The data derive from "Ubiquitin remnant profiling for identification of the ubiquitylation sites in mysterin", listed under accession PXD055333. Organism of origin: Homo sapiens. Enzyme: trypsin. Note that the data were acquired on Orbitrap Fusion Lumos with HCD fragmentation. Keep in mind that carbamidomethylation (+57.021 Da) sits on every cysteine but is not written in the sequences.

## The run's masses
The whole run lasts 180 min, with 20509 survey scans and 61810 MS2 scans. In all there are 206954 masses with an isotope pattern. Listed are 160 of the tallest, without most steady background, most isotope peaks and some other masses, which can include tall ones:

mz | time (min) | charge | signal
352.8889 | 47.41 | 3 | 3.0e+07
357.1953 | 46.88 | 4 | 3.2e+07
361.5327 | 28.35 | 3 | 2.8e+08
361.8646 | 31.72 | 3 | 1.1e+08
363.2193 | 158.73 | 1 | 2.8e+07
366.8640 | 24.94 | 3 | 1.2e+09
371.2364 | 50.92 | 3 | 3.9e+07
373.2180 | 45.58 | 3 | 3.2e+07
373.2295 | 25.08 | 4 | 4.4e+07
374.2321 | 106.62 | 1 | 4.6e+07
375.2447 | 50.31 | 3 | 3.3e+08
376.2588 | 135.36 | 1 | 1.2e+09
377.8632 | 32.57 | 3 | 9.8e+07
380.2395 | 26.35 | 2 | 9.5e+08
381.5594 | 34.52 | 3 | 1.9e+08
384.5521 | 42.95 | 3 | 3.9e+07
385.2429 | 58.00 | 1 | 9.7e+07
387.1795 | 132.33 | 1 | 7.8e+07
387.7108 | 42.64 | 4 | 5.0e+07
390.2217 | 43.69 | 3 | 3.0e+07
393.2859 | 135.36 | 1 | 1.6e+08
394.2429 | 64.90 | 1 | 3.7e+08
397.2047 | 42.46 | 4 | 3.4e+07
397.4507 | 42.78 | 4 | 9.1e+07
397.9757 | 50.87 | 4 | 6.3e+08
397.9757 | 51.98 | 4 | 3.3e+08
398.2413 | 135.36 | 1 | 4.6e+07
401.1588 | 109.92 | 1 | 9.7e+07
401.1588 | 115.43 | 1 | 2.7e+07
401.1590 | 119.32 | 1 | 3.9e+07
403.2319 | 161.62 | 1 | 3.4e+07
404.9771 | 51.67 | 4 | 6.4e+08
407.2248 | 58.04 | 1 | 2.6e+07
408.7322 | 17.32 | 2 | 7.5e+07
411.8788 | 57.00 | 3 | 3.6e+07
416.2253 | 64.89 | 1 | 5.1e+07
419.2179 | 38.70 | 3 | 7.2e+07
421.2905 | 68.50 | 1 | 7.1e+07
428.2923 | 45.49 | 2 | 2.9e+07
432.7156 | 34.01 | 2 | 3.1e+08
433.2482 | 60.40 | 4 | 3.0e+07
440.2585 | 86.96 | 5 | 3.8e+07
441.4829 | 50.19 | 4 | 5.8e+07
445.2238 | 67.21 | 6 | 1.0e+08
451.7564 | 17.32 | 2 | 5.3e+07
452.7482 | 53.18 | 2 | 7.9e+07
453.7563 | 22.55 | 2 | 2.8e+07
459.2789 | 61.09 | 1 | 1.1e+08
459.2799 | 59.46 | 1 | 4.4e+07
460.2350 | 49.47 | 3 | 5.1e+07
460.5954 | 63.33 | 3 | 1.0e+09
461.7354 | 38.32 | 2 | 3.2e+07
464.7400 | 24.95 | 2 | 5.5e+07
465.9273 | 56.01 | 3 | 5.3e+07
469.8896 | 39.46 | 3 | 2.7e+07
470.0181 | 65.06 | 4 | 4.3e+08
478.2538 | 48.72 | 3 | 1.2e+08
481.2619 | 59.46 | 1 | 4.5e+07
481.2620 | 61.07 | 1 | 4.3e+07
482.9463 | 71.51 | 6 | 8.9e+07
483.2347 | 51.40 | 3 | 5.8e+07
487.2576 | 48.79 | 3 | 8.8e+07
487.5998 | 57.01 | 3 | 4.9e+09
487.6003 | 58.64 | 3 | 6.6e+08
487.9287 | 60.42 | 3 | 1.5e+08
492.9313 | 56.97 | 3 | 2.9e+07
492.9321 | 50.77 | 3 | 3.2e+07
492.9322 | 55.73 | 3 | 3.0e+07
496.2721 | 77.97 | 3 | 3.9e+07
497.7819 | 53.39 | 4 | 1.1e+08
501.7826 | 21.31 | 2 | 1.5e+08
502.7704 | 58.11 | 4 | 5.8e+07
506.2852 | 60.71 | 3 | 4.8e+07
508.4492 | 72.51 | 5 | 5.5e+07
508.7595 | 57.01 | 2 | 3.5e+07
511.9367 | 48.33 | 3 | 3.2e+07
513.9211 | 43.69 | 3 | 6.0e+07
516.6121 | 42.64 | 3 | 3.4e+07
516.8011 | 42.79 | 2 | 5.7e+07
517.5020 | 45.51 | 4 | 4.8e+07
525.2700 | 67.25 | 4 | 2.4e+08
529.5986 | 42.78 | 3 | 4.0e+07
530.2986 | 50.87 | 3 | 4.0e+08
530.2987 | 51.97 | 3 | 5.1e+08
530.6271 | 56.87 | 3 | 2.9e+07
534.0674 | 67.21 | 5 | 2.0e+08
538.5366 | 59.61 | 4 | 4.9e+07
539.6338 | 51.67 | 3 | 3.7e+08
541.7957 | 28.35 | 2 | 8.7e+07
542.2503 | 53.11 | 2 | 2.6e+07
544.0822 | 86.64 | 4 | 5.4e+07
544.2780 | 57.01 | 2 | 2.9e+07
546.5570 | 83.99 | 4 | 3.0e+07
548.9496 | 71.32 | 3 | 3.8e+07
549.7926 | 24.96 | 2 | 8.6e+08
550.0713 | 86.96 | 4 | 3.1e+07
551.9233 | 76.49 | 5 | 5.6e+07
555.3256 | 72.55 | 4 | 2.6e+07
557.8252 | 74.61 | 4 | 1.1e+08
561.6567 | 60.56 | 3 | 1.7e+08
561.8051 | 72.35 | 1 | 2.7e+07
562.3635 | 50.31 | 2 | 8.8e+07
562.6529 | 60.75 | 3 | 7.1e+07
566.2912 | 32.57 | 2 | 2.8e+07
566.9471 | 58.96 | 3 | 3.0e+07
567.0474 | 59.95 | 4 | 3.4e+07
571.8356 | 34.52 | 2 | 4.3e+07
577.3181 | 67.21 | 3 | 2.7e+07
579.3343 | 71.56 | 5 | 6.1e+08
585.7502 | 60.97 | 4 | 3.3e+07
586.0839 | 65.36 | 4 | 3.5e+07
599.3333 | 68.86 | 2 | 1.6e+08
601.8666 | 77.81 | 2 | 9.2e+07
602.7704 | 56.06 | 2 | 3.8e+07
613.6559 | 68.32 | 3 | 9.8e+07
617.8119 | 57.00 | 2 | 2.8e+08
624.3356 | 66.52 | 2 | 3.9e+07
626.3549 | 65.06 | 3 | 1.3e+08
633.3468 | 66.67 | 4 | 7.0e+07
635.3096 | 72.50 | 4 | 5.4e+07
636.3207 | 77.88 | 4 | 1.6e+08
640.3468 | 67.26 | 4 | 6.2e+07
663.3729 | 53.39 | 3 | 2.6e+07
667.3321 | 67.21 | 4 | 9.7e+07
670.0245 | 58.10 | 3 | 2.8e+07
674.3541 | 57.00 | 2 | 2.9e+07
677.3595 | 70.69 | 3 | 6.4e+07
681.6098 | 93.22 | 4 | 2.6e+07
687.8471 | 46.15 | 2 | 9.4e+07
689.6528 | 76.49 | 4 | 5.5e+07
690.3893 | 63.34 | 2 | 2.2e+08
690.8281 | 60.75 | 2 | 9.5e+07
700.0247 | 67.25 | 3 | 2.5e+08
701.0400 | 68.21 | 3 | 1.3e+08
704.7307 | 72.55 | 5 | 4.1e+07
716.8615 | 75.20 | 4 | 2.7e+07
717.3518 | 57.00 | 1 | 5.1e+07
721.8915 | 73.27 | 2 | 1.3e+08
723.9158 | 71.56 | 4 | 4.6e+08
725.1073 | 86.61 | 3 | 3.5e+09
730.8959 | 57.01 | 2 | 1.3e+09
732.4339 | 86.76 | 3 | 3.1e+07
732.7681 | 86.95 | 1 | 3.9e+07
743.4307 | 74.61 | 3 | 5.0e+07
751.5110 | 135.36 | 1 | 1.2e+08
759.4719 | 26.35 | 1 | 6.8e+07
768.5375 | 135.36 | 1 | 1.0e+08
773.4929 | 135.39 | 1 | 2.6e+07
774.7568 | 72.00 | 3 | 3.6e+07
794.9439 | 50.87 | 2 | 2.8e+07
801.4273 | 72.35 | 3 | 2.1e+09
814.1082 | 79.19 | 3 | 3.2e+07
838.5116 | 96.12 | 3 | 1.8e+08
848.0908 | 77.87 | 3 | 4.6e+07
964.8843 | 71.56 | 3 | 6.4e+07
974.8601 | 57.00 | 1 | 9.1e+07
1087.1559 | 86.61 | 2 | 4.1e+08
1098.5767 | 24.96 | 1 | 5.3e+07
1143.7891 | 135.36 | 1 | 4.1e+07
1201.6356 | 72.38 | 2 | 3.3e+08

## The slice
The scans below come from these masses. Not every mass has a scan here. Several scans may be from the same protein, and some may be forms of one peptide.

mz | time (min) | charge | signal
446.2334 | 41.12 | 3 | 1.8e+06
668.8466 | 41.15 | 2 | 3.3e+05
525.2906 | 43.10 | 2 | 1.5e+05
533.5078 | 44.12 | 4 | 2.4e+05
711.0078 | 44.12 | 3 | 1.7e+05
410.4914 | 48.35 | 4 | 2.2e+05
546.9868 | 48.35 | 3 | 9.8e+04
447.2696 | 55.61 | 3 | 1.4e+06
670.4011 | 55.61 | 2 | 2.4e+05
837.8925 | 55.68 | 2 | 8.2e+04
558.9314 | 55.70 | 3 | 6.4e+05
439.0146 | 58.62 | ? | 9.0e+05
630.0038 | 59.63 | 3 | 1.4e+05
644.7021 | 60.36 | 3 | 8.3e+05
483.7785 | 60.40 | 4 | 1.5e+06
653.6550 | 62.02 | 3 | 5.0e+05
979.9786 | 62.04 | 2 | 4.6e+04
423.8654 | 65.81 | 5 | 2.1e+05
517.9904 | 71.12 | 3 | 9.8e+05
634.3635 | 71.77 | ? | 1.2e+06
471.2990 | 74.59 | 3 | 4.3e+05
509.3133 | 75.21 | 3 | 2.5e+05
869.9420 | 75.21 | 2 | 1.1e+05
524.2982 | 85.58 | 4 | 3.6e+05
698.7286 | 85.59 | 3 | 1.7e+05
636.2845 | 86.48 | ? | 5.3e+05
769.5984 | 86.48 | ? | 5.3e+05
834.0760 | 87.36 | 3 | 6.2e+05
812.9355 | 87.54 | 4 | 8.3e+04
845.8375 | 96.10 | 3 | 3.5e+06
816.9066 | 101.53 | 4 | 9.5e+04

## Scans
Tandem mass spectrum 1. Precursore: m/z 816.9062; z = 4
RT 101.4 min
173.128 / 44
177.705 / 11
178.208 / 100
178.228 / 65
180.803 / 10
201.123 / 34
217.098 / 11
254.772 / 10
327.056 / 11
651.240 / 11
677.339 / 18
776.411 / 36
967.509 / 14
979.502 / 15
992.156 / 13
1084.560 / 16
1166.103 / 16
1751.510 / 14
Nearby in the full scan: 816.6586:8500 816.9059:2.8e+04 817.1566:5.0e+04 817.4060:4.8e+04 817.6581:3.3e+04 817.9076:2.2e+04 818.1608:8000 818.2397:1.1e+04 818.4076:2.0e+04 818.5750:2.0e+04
Marked peaks: 173.13 a2, 201.12 b2, 677.34 y4, 776.41 y5, 1084.56 y18++, 1166.10 y19++
Putative peptide: SLEEFNDVYLVTHLMGADLNNIVK[GG]CQK
Confidence in the match: tentative, 60%
Could also be: other (tentative, 40%)
Protein: Mitogen-activated protein kinase 14 (MAPK14, Q16539), if the peptide is right

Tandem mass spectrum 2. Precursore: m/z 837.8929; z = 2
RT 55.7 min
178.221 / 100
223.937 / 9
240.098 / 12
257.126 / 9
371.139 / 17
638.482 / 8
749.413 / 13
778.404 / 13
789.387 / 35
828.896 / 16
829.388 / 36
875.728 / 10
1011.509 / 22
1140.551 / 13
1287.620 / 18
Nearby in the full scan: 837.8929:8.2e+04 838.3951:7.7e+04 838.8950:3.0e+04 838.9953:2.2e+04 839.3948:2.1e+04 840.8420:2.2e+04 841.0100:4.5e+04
Marked peaks: 240.10 b2-NH3, 257.13 b2, 371.14 b3-NH3, 749.41 y6, 1011.51 y8, 1140.55 y9, 1287.62 y10
Putative peptide: QQMFEFDTK[GG]TSAK
Confidence in the match: good, 85%
Could also be: other (speculative, 15%)
Protein: Ubiquitin carboxyl-terminal hydrolase isozyme L5 (UCHL5, Q9Y5K5)

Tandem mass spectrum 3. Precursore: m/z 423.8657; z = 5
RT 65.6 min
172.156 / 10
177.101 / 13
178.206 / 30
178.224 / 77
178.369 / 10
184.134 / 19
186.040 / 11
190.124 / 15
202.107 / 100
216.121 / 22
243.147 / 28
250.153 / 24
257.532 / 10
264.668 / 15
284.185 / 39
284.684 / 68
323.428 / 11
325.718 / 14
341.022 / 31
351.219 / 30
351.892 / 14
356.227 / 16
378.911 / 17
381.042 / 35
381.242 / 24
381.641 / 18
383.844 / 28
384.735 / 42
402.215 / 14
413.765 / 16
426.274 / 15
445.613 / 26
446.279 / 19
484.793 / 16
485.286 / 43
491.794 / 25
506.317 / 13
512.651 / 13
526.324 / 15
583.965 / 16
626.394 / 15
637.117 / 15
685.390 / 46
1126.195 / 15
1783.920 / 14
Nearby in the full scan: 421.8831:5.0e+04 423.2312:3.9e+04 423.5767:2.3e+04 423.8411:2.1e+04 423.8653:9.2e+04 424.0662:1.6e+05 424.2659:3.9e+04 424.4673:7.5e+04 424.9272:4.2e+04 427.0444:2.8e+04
Marked peaks: nothing assigned
Putative peptide: unassigned

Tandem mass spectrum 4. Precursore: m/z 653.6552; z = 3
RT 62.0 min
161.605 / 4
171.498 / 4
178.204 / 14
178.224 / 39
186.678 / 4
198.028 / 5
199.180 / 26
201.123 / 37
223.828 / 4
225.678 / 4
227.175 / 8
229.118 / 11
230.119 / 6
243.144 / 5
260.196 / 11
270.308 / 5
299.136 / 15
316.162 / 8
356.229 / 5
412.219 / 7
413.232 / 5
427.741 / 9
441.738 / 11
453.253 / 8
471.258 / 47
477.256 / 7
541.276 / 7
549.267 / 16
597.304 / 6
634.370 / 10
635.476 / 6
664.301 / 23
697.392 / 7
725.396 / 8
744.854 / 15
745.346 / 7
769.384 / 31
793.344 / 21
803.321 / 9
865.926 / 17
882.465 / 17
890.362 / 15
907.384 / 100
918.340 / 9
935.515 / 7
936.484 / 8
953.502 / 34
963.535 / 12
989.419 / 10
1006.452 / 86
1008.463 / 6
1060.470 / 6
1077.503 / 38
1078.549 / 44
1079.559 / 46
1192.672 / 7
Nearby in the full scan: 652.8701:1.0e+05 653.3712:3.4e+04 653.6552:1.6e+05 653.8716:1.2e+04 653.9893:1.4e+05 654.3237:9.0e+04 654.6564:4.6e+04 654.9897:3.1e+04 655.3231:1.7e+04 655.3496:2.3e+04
Marked peaks: 201.12 a2, 229.12 b2, 260.20 y2, 299.14 internal PSN, 356.23 internal LK[GG], 412.22 internal PSNL, 441.74 b7++, 453.25 b3-H2O, 471.26 b3, 477.26 b8++, 541.28 internal K[GG]PSN, 549.27 y4, 664.30 y5, 744.85 y13++, 769.38 b6, 793.34 y6, 865.93 y14++, 882.47 b7, 890.36 y7-NH3, 907.38 y7, 936.48 b8-NH3, 953.50 b8, 989.42 y8-NH3, 1006.45 y8, 1060.47 y9-NH3, 1077.50 y9
Putative peptide: DLK[GG]PSNLAVNEDCELK
Confidence in the match: firm, 99%
Could also be: none
Protein: Mitogen-activated protein kinase 14 (MAPK14, Q16539)

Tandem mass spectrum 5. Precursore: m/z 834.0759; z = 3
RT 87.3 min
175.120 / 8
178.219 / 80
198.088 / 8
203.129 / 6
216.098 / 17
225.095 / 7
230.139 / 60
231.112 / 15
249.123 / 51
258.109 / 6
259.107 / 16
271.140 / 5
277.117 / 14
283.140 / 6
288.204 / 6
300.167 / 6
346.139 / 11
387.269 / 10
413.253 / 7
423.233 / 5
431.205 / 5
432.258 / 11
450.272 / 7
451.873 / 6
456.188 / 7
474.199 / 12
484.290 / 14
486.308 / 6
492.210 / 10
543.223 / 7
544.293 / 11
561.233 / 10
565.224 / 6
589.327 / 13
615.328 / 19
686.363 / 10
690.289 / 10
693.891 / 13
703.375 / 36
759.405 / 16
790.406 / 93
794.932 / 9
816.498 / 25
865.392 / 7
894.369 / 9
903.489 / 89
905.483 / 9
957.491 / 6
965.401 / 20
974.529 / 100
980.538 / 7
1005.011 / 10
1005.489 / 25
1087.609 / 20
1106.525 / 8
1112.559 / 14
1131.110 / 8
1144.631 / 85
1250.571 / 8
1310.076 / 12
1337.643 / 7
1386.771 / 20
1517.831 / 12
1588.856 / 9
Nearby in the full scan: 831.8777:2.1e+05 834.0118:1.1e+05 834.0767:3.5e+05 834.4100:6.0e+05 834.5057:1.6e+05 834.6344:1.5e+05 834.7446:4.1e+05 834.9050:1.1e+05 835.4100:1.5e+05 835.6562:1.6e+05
Marked peaks: 175.12 y1, 198.09 internal SQ-H2O, 216.10 internal SQ, 249.12 a2, 258.11 internal DAA, 259.11 b2-H2O, 277.12 b2, 288.20 y2, 300.17 internal K[GG]G, 346.14 b3-H2O, 387.27 y3, 413.25 internal K[GG]GL, 431.21 internal MK[GG]G, 474.20 b4-H2O, 484.29 y4-H2O, 492.21 b4, 544.29 internal MK[GG]GL, 561.23 b5-H2O, 589.33 y5, 693.89 y12++, 703.38 y6, 759.41 y13++, 790.41 y7, 794.93 y14++, 894.37 b8-H2O, 903.49 y8, 957.49 y9-NH3, 965.40 b9-H2O, 974.53 y9, 1005.01 y18++, 1087.61 y10, 1112.56 y20++, 1144.63 y11, 1386.77 y12, 1517.83 y13, 1588.86 y14
Putative peptide: EFSQSFDAAMK[GG]GLALSNSDVIR
Confidence in the match: firm, 99%
Could also be: none
Protein: Ubiquitin carboxyl-terminal hydrolase isozyme L5 (UCHL5, Q9Y5K5)

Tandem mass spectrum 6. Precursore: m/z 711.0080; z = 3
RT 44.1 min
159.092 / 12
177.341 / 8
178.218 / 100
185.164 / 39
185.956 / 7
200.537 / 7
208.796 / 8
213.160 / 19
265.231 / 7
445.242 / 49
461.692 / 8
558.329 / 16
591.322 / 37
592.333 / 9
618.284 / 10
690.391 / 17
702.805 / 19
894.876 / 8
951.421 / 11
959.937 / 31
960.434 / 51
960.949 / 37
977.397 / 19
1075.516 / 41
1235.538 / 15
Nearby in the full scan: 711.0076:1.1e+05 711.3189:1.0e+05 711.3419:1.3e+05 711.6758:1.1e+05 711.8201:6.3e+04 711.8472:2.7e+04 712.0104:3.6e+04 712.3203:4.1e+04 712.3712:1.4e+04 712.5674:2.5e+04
Marked peaks: 185.16 a2, 213.16 b2, 591.32 y4, 690.39 y5, 894.88 y14-NH3++, 951.42 y15-NH3++, 959.94 y15++, 960.43 y15++ isotope
Putative peptide: VILEEHSTCENEVSK[GG]SR
Confidence in the match: tentative, 60%
Could also be: other (tentative, 40%)
Protein: Intron Large complex component GCFC2 (GCFC2, P16383), if the peptide is right

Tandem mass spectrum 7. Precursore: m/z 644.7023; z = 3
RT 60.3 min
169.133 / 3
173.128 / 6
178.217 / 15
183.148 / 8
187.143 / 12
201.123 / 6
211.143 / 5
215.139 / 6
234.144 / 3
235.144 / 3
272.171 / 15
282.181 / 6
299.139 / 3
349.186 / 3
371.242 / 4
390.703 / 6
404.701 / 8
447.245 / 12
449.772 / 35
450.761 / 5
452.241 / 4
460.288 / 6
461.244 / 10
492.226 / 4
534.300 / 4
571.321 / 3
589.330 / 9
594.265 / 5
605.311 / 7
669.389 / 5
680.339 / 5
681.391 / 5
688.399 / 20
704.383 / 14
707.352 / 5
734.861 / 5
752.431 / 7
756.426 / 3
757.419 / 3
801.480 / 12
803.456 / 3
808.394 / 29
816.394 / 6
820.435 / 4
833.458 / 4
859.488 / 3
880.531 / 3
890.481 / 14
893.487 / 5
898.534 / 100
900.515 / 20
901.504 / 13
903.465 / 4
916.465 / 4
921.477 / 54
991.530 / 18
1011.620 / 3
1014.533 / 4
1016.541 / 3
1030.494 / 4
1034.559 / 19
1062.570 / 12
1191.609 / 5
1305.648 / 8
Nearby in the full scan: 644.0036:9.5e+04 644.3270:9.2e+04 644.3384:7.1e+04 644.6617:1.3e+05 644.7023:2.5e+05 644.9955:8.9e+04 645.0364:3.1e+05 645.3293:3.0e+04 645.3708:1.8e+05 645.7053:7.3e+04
Marked peaks: 183.15 internal IP-CO, 187.14 a2, 201.12 y2-NH3, 211.14 internal IP, 215.14 b2, 404.70 b7++, 449.77 y7++, 452.24 b8-H2O++, 460.29 y3, 461.24 b8++, 571.32 y4-H2O, 589.33 y4, 680.34 b6, 681.39 internal PLVEK[GG], 688.40 y5, 752.43 internal PLVEK[GG]A, 801.48 y6, 808.39 b7, 859.49 y14++, 880.53 y7-H2O, 893.49 b15++, 898.53 y7, 903.47 b8-H2O, 921.48 b8, 1011.62 y8, 1034.56 b9
Putative peptide: TLAEHQQLIPLVEK[GG]AK
Confidence in the match: good, 90%
Could also be: TLAEHQQLIPLVEKAK[GG] (speculative, 5%)
The peaks do not settle the modification site.
Protein: Ubiquitin carboxyl-terminal hydrolase isozyme L5 (UCHL5, Q9Y5K5)

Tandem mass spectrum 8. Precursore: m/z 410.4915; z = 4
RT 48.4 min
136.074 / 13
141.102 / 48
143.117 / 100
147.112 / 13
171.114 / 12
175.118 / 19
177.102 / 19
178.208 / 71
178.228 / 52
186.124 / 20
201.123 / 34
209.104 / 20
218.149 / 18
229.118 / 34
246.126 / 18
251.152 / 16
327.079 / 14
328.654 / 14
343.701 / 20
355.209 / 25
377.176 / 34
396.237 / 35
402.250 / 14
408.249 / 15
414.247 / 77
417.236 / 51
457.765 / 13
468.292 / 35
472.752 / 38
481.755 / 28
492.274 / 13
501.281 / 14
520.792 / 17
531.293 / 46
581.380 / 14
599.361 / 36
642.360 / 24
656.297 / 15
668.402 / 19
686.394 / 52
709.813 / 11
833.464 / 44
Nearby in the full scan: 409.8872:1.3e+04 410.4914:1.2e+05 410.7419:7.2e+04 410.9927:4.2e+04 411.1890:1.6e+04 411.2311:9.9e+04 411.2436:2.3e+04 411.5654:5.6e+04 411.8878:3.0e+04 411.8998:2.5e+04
Marked peaks: 147.11 y1, 201.12 y2-NH3, 218.15 y2, 355.21 y3, 468.29 y4, 520.79 y9++, 581.38 y5, 599.36 b4, 642.36 y11++, 668.40 y6
Putative peptide: K[GG]LSRPFQSIIHAK
Confidence in the match: firm, 99%
Could also be: none
Protein: Mitogen-activated protein kinase 14 (MAPK14, Q16539)

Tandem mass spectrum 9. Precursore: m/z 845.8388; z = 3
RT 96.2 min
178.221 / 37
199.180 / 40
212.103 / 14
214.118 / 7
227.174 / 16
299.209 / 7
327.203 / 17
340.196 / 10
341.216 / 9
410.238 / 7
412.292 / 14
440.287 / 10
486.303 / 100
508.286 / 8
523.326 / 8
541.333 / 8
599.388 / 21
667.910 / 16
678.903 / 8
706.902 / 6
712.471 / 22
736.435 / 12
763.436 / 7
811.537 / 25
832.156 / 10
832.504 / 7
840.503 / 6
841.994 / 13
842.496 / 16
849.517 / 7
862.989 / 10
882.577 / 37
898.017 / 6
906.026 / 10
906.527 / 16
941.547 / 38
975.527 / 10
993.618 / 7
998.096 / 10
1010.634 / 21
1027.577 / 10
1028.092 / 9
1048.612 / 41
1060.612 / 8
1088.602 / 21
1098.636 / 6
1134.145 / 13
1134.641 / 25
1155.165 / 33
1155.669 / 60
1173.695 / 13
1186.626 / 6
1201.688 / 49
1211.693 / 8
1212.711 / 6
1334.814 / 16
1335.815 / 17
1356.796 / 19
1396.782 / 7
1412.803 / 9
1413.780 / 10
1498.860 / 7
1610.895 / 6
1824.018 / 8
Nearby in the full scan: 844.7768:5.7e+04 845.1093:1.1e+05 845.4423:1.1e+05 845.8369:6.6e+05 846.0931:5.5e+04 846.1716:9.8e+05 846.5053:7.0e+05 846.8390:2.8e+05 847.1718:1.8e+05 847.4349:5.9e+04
Marked peaks: nothing assigned
Putative peptide: unassigned

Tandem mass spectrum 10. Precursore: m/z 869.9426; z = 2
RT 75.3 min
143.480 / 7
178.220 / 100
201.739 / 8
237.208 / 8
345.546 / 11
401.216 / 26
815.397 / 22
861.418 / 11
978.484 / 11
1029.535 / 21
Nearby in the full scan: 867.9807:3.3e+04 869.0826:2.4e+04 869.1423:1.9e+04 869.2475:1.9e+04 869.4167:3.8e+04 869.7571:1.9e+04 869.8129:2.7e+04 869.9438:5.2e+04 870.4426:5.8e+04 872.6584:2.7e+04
Marked peaks: 401.22 y3, 815.40 y6, 861.42 parent-NH3++, 1029.54 y8
Putative peptide: [Gln->pyro-Glu]-QELNK[GG]TIWEVPER
Confidence in the match: good, 90%
Could also be: none
Protein: Mitogen-activated protein kinase 14 (MAPK14, Q16539)

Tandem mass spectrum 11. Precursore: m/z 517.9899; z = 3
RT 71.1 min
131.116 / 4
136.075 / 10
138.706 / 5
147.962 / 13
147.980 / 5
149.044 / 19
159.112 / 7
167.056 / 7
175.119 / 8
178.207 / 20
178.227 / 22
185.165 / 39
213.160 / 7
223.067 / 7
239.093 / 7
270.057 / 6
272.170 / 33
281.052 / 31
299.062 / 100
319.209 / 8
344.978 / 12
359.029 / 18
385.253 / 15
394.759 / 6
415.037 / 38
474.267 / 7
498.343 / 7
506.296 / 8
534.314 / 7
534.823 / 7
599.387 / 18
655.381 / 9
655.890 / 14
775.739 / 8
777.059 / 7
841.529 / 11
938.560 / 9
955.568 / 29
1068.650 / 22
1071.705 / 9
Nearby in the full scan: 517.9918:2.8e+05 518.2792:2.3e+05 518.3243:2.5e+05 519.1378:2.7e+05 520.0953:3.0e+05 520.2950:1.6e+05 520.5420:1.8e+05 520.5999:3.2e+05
Marked peaks: 175.12 y1, 185.17 a2, 213.16 b2, 272.17 y2, 385.25 y3, 498.34 y4, 534.82 y8++, 599.39 y5, 841.53 y6, 938.56 y7-NH3, 955.57 y7, 1068.65 y8
Putative peptide: VLSAIINK[GG]TIIPR
Confidence in the match: firm, 99%
Could also be: none
Protein: Intron Large complex component GCFC2 (GCFC2, P16383)

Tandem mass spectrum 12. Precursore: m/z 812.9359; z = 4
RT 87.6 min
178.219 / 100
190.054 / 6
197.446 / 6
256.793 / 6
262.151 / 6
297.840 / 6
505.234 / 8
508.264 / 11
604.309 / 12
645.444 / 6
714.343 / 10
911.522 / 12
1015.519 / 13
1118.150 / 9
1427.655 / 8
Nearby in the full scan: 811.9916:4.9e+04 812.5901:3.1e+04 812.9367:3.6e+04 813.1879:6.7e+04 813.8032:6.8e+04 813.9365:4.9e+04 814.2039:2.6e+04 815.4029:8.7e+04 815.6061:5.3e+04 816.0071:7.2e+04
Marked peaks: 262.15 y2, 505.23 y4, 508.26 y10++, 604.31 y5, 714.34 y14++, 911.52 b14++, 1015.52 y10, 1427.66 y14
Putative peptide: LKPVHGLIFLFK[GG]WQPGEEPAGSVVQDSR
Confidence in the match: speculative, 35%
Could also be: LK[GG]PVHGLIFLFKWQPGEEPAGSVVQDSR (speculative, 25%); other (tentative, 40%)
The peaks do not settle the modification site.
Protein: Ubiquitin carboxyl-terminal hydrolase isozyme L5 (UCHL5, Q9Y5K5), if the peptide is right

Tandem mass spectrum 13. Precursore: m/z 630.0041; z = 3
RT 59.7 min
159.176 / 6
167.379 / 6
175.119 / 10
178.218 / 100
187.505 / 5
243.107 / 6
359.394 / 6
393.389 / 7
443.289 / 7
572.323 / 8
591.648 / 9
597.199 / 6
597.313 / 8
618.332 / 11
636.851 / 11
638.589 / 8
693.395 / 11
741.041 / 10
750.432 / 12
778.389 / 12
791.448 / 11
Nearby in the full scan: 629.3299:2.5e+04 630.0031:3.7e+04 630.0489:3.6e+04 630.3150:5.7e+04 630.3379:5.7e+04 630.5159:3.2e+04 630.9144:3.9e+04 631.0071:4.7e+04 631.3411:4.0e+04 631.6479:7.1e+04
Marked peaks: 175.12 y1, 243.11 b2, 443.29 y6++, 572.32 y8++, 636.85 y9++, 693.40 y10++
Putative peptide: NQM[Oxidation]LIEEEVQK[GG]LKR
Confidence in the match: tentative, 55%
Could also be: NQM[Oxidation]LIEEEVQKLK[GG]R (speculative, 35%)
The peaks do not settle the modification site.
Protein: Ubiquitin carboxyl-terminal hydrolase isozyme L5 (UCHL5, Q9Y5K5)

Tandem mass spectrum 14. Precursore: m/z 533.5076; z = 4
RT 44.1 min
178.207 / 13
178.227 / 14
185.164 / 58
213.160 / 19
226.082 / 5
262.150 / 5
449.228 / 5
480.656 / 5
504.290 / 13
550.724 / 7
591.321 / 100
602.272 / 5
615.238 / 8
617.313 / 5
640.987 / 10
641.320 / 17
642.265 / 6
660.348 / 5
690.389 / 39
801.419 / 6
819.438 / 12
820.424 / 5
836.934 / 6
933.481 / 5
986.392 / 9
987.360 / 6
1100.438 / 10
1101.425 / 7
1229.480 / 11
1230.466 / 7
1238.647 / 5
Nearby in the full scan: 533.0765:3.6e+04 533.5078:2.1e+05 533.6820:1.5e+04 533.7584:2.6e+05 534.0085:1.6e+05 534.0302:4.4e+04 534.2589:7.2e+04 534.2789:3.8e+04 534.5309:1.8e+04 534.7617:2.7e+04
Marked peaks: 185.16 a2, 213.16 b2, 262.15 y2, 504.29 y3, 591.32 y4, 690.39 y5, 801.42 y6-H2O, 819.44 y6, 933.48 y7
Putative peptide: VILEEHSTCENEVSK[GG]SR
Confidence in the match: good, 90%
Could also be: none
Protein: Intron Large complex component GCFC2 (GCFC2, P16383)

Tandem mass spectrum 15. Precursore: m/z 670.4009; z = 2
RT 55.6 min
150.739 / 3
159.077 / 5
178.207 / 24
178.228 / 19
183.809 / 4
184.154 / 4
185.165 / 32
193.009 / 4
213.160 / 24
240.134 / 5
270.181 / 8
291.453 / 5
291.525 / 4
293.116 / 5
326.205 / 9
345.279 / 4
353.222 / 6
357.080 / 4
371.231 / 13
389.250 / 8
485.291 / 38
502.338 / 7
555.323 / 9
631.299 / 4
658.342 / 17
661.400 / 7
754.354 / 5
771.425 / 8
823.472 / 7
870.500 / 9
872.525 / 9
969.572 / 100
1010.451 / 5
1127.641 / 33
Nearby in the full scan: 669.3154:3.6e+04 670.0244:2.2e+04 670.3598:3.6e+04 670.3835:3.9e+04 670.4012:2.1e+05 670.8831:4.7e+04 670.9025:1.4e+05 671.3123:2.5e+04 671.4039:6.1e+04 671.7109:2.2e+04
Marked peaks: 159.08 internal GT, 185.17 a2, 213.16 b2, 270.18 b3, 353.22 b4-H2O, 371.23 b4, 389.25 y2, 485.29 y8++, 502.34 y3, 555.32 y10-H2O++, 661.40 parent-H2O++, 872.53 y7, 969.57 y8, 1127.64 y10
Putative peptide: LVGTPGAELLK[GG]K
Confidence in the match: good, 95%
Could also be: none
Protein: Mitogen-activated protein kinase 14 (MAPK14, Q16539)

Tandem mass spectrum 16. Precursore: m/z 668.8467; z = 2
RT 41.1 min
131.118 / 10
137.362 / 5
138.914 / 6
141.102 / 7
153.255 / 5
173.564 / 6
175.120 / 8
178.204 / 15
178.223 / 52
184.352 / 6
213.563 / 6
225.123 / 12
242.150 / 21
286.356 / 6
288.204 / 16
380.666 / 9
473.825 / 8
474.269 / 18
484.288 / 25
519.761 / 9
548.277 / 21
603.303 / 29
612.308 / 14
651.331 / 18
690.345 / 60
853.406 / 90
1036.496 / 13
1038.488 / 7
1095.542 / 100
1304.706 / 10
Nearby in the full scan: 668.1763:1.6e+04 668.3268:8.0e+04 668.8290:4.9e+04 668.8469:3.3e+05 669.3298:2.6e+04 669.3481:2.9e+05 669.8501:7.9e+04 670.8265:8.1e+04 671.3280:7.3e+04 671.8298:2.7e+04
Marked peaks: 175.12 y1, 225.12 b2-NH3, 242.15 b2, 288.20 y2, 474.27 y4, 484.29 b3, 548.28 y8++, 603.30 y5, 612.31 y9++, 690.35 y6, 853.41 y7, 1095.54 y8
Putative peptide: IQK[GG]YSEGEIR
Confidence in the match: firm, 99%
Could also be: none
Protein: Ubiquitin carboxyl-terminal hydrolase isozyme L5 (UCHL5, Q9Y5K5)

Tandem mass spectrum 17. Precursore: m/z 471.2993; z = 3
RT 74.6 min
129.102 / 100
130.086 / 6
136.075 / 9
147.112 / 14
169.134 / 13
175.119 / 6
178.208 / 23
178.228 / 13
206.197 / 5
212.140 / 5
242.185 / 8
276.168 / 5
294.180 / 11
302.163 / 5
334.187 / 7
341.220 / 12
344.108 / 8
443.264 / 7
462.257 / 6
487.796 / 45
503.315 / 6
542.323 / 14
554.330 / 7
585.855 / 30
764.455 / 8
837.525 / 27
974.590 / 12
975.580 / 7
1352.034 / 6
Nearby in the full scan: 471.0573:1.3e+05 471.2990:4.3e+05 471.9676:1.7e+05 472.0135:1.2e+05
Marked peaks: 129.10 y1-H2O, 130.09 y1-NH3, 147.11 y1, 242.19 b2, 276.17 y2-H2O, 294.18 y2, 334.19 internal PVH, 487.80 y8++, 503.32 b9++, 554.33 y4, 585.86 y10++, 837.53 y7, 974.59 y8
Putative peptide: LKPVHGLIFLFK
Confidence in the match: firm, 99%
Could also be: none
Protein: Ubiquitin carboxyl-terminal hydrolase isozyme L5 (UCHL5, Q9Y5K5)

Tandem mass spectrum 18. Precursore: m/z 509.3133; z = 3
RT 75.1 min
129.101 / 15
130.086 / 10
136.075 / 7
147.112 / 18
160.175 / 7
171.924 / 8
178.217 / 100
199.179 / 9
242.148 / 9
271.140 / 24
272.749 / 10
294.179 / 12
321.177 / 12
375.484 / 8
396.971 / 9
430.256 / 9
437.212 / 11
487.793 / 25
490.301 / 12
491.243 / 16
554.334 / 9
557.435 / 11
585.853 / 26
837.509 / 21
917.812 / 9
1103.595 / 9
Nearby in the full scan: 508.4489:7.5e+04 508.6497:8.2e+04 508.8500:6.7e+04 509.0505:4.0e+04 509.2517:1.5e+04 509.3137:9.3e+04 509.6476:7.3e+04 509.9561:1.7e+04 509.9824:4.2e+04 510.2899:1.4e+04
Against scan 17, the neutral mass is about 114.04 Da heavier. Shared peaks include that scan's y1, y2, y4, y7, y8++ and y10++.
Marked peaks: 129.10 y1-H2O, 130.09 y1-NH3, 147.11 y1, 294.18 y2, 430.26 b7++, 487.79 y8++, 554.33 y4, 585.85 y10++, 837.51 y7
Putative peptide: LK[GG]PVHGLIFLFK
Confidence in the match: firm, 99%
Could also be: none
Protein: Ubiquitin carboxyl-terminal hydrolase isozyme L5 (UCHL5, Q9Y5K5)

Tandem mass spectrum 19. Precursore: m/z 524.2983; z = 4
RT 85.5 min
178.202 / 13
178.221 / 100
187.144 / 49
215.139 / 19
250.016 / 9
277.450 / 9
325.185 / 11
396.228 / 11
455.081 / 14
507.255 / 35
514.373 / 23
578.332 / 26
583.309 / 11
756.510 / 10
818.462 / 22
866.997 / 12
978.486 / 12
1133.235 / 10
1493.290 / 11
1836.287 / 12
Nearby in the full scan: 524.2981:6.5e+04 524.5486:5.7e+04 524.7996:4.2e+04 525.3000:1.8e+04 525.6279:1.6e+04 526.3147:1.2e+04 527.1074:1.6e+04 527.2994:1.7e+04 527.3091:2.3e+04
Marked peaks: 187.14 a2, 215.14 b2, 514.37 y4, 578.33 y14+++, 756.51 y5, 818.46 y13++, 867.00 y14++
Putative peptide: TLFPGTDHIDQLK[GG]LILR
Confidence in the match: good, 90%
Could also be: none
Protein: Mitogen-activated protein kinase 14 (MAPK14, Q16539)

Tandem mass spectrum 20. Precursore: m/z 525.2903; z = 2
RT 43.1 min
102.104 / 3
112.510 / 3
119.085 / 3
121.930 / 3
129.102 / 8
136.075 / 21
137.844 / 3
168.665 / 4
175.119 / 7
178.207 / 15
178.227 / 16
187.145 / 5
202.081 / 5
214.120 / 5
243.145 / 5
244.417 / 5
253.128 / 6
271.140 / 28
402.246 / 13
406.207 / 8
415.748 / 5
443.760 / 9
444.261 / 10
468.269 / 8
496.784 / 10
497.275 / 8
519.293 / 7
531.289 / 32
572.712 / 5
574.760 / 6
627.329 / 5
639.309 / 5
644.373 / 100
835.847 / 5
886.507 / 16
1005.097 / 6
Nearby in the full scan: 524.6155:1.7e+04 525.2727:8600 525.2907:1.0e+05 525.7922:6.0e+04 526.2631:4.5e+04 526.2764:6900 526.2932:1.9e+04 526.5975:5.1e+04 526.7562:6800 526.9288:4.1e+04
Marked peaks: 136.08 imm Y, 175.12 y1, 402.25 y3, 406.21 b2, 443.76 y6++, 444.26 y6++ isotope, 519.29 b3, 531.29 y4, 644.37 y5, 886.51 y6
Putative peptide: YK[GG]IENIR
Confidence in the match: firm, 98%
Could also be: none
Protein: Ubiquitin carboxyl-terminal hydrolase isozyme L5 (UCHL5, Q9Y5K5)

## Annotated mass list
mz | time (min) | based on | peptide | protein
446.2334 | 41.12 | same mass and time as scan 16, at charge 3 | IQK[GG]YSEGEIR | UCHL5
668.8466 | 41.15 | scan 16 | IQK[GG]YSEGEIR | UCHL5
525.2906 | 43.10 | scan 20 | YK[GG]IENIR | UCHL5
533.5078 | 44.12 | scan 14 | VILEEHSTCENEVSK[GG]SR | GCFC2
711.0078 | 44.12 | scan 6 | VILEEHSTCENEVSK[GG]SR (uncertain) | GCFC2, if the peptide is right
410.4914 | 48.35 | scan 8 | K[GG]LSRPFQSIIHAK | MAPK14
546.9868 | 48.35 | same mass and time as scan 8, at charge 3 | K[GG]LSRPFQSIIHAK | MAPK14
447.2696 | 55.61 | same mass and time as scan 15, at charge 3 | LVGTPGAELLK[GG]K | MAPK14
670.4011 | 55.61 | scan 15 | LVGTPGAELLK[GG]K | MAPK14
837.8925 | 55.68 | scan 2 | QQMFEFDTK[GG]TSAK | UCHL5
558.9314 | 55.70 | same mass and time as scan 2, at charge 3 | QQMFEFDTK[GG]TSAK | UCHL5
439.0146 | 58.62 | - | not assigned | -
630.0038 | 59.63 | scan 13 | NQM[Oxidation]LIEEEVQK[GG]LKR (site uncertain) | UCHL5
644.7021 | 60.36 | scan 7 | TLAEHQQLIPLVEK[GG]AK (site uncertain) | UCHL5
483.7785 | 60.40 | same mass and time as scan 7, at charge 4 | TLAEHQQLIPLVEK[GG]AK (site uncertain) | UCHL5
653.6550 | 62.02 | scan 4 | DLK[GG]PSNLAVNEDCELK | MAPK14
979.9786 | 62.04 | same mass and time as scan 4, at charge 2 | DLK[GG]PSNLAVNEDCELK | MAPK14
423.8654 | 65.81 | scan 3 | not assigned | -
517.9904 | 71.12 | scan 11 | VLSAIINK[GG]TIIPR | GCFC2
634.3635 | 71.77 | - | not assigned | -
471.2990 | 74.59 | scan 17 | LKPVHGLIFLFK | UCHL5
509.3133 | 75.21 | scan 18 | LK[GG]PVHGLIFLFK | UCHL5
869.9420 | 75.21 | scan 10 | [Gln->pyro-Glu]-QELNK[GG]TIWEVPER | MAPK14
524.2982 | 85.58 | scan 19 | TLFPGTDHIDQLK[GG]LILR | MAPK14
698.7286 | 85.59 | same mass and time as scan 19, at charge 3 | TLFPGTDHIDQLK[GG]LILR | MAPK14
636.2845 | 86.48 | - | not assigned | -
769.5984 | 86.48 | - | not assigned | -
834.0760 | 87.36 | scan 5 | EFSQSFDAAMK[GG]GLALSNSDVIR | UCHL5
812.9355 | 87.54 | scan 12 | LKPVHGLIFLFK[GG]WQPGEEPAGSVVQDSR (only a guess) | UCHL5, if the peptide is right
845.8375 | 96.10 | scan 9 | not assigned | -
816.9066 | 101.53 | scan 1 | SLEEFNDVYLVTHLMGADLNNIVK[GG]CQK (uncertain) | MAPK14, if the peptide is right

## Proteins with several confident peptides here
- Scans 2, 5, 7, 13, 16, 17, 18 and 20: 7 peptides of Ubiquitin carboxyl-terminal hydrolase isozyme L5 (UCHL5, Q9Y5K5). These scans cover residues 46-57, 116-137, 146-158, 208-217, 267-287 and 302-317 of its 329 residues. Scan 12 may belong here too.
- Scans 4, 8, 10, 15 and 19: 5 peptides of Mitogen-activated protein kinase 14 (MAPK14, Q16539). These scans cover residues 11-23, 54-66, 150-165 and 221-249 of its 360 residues. Scan 1 may belong here too.
- Scans 11 and 14: 2 peptides of Intron Large complex component GCFC2 (GCFC2, P16383). These scans cover residues 549-561 and 587-603 of its 781 residues. Scan 6 may belong here too.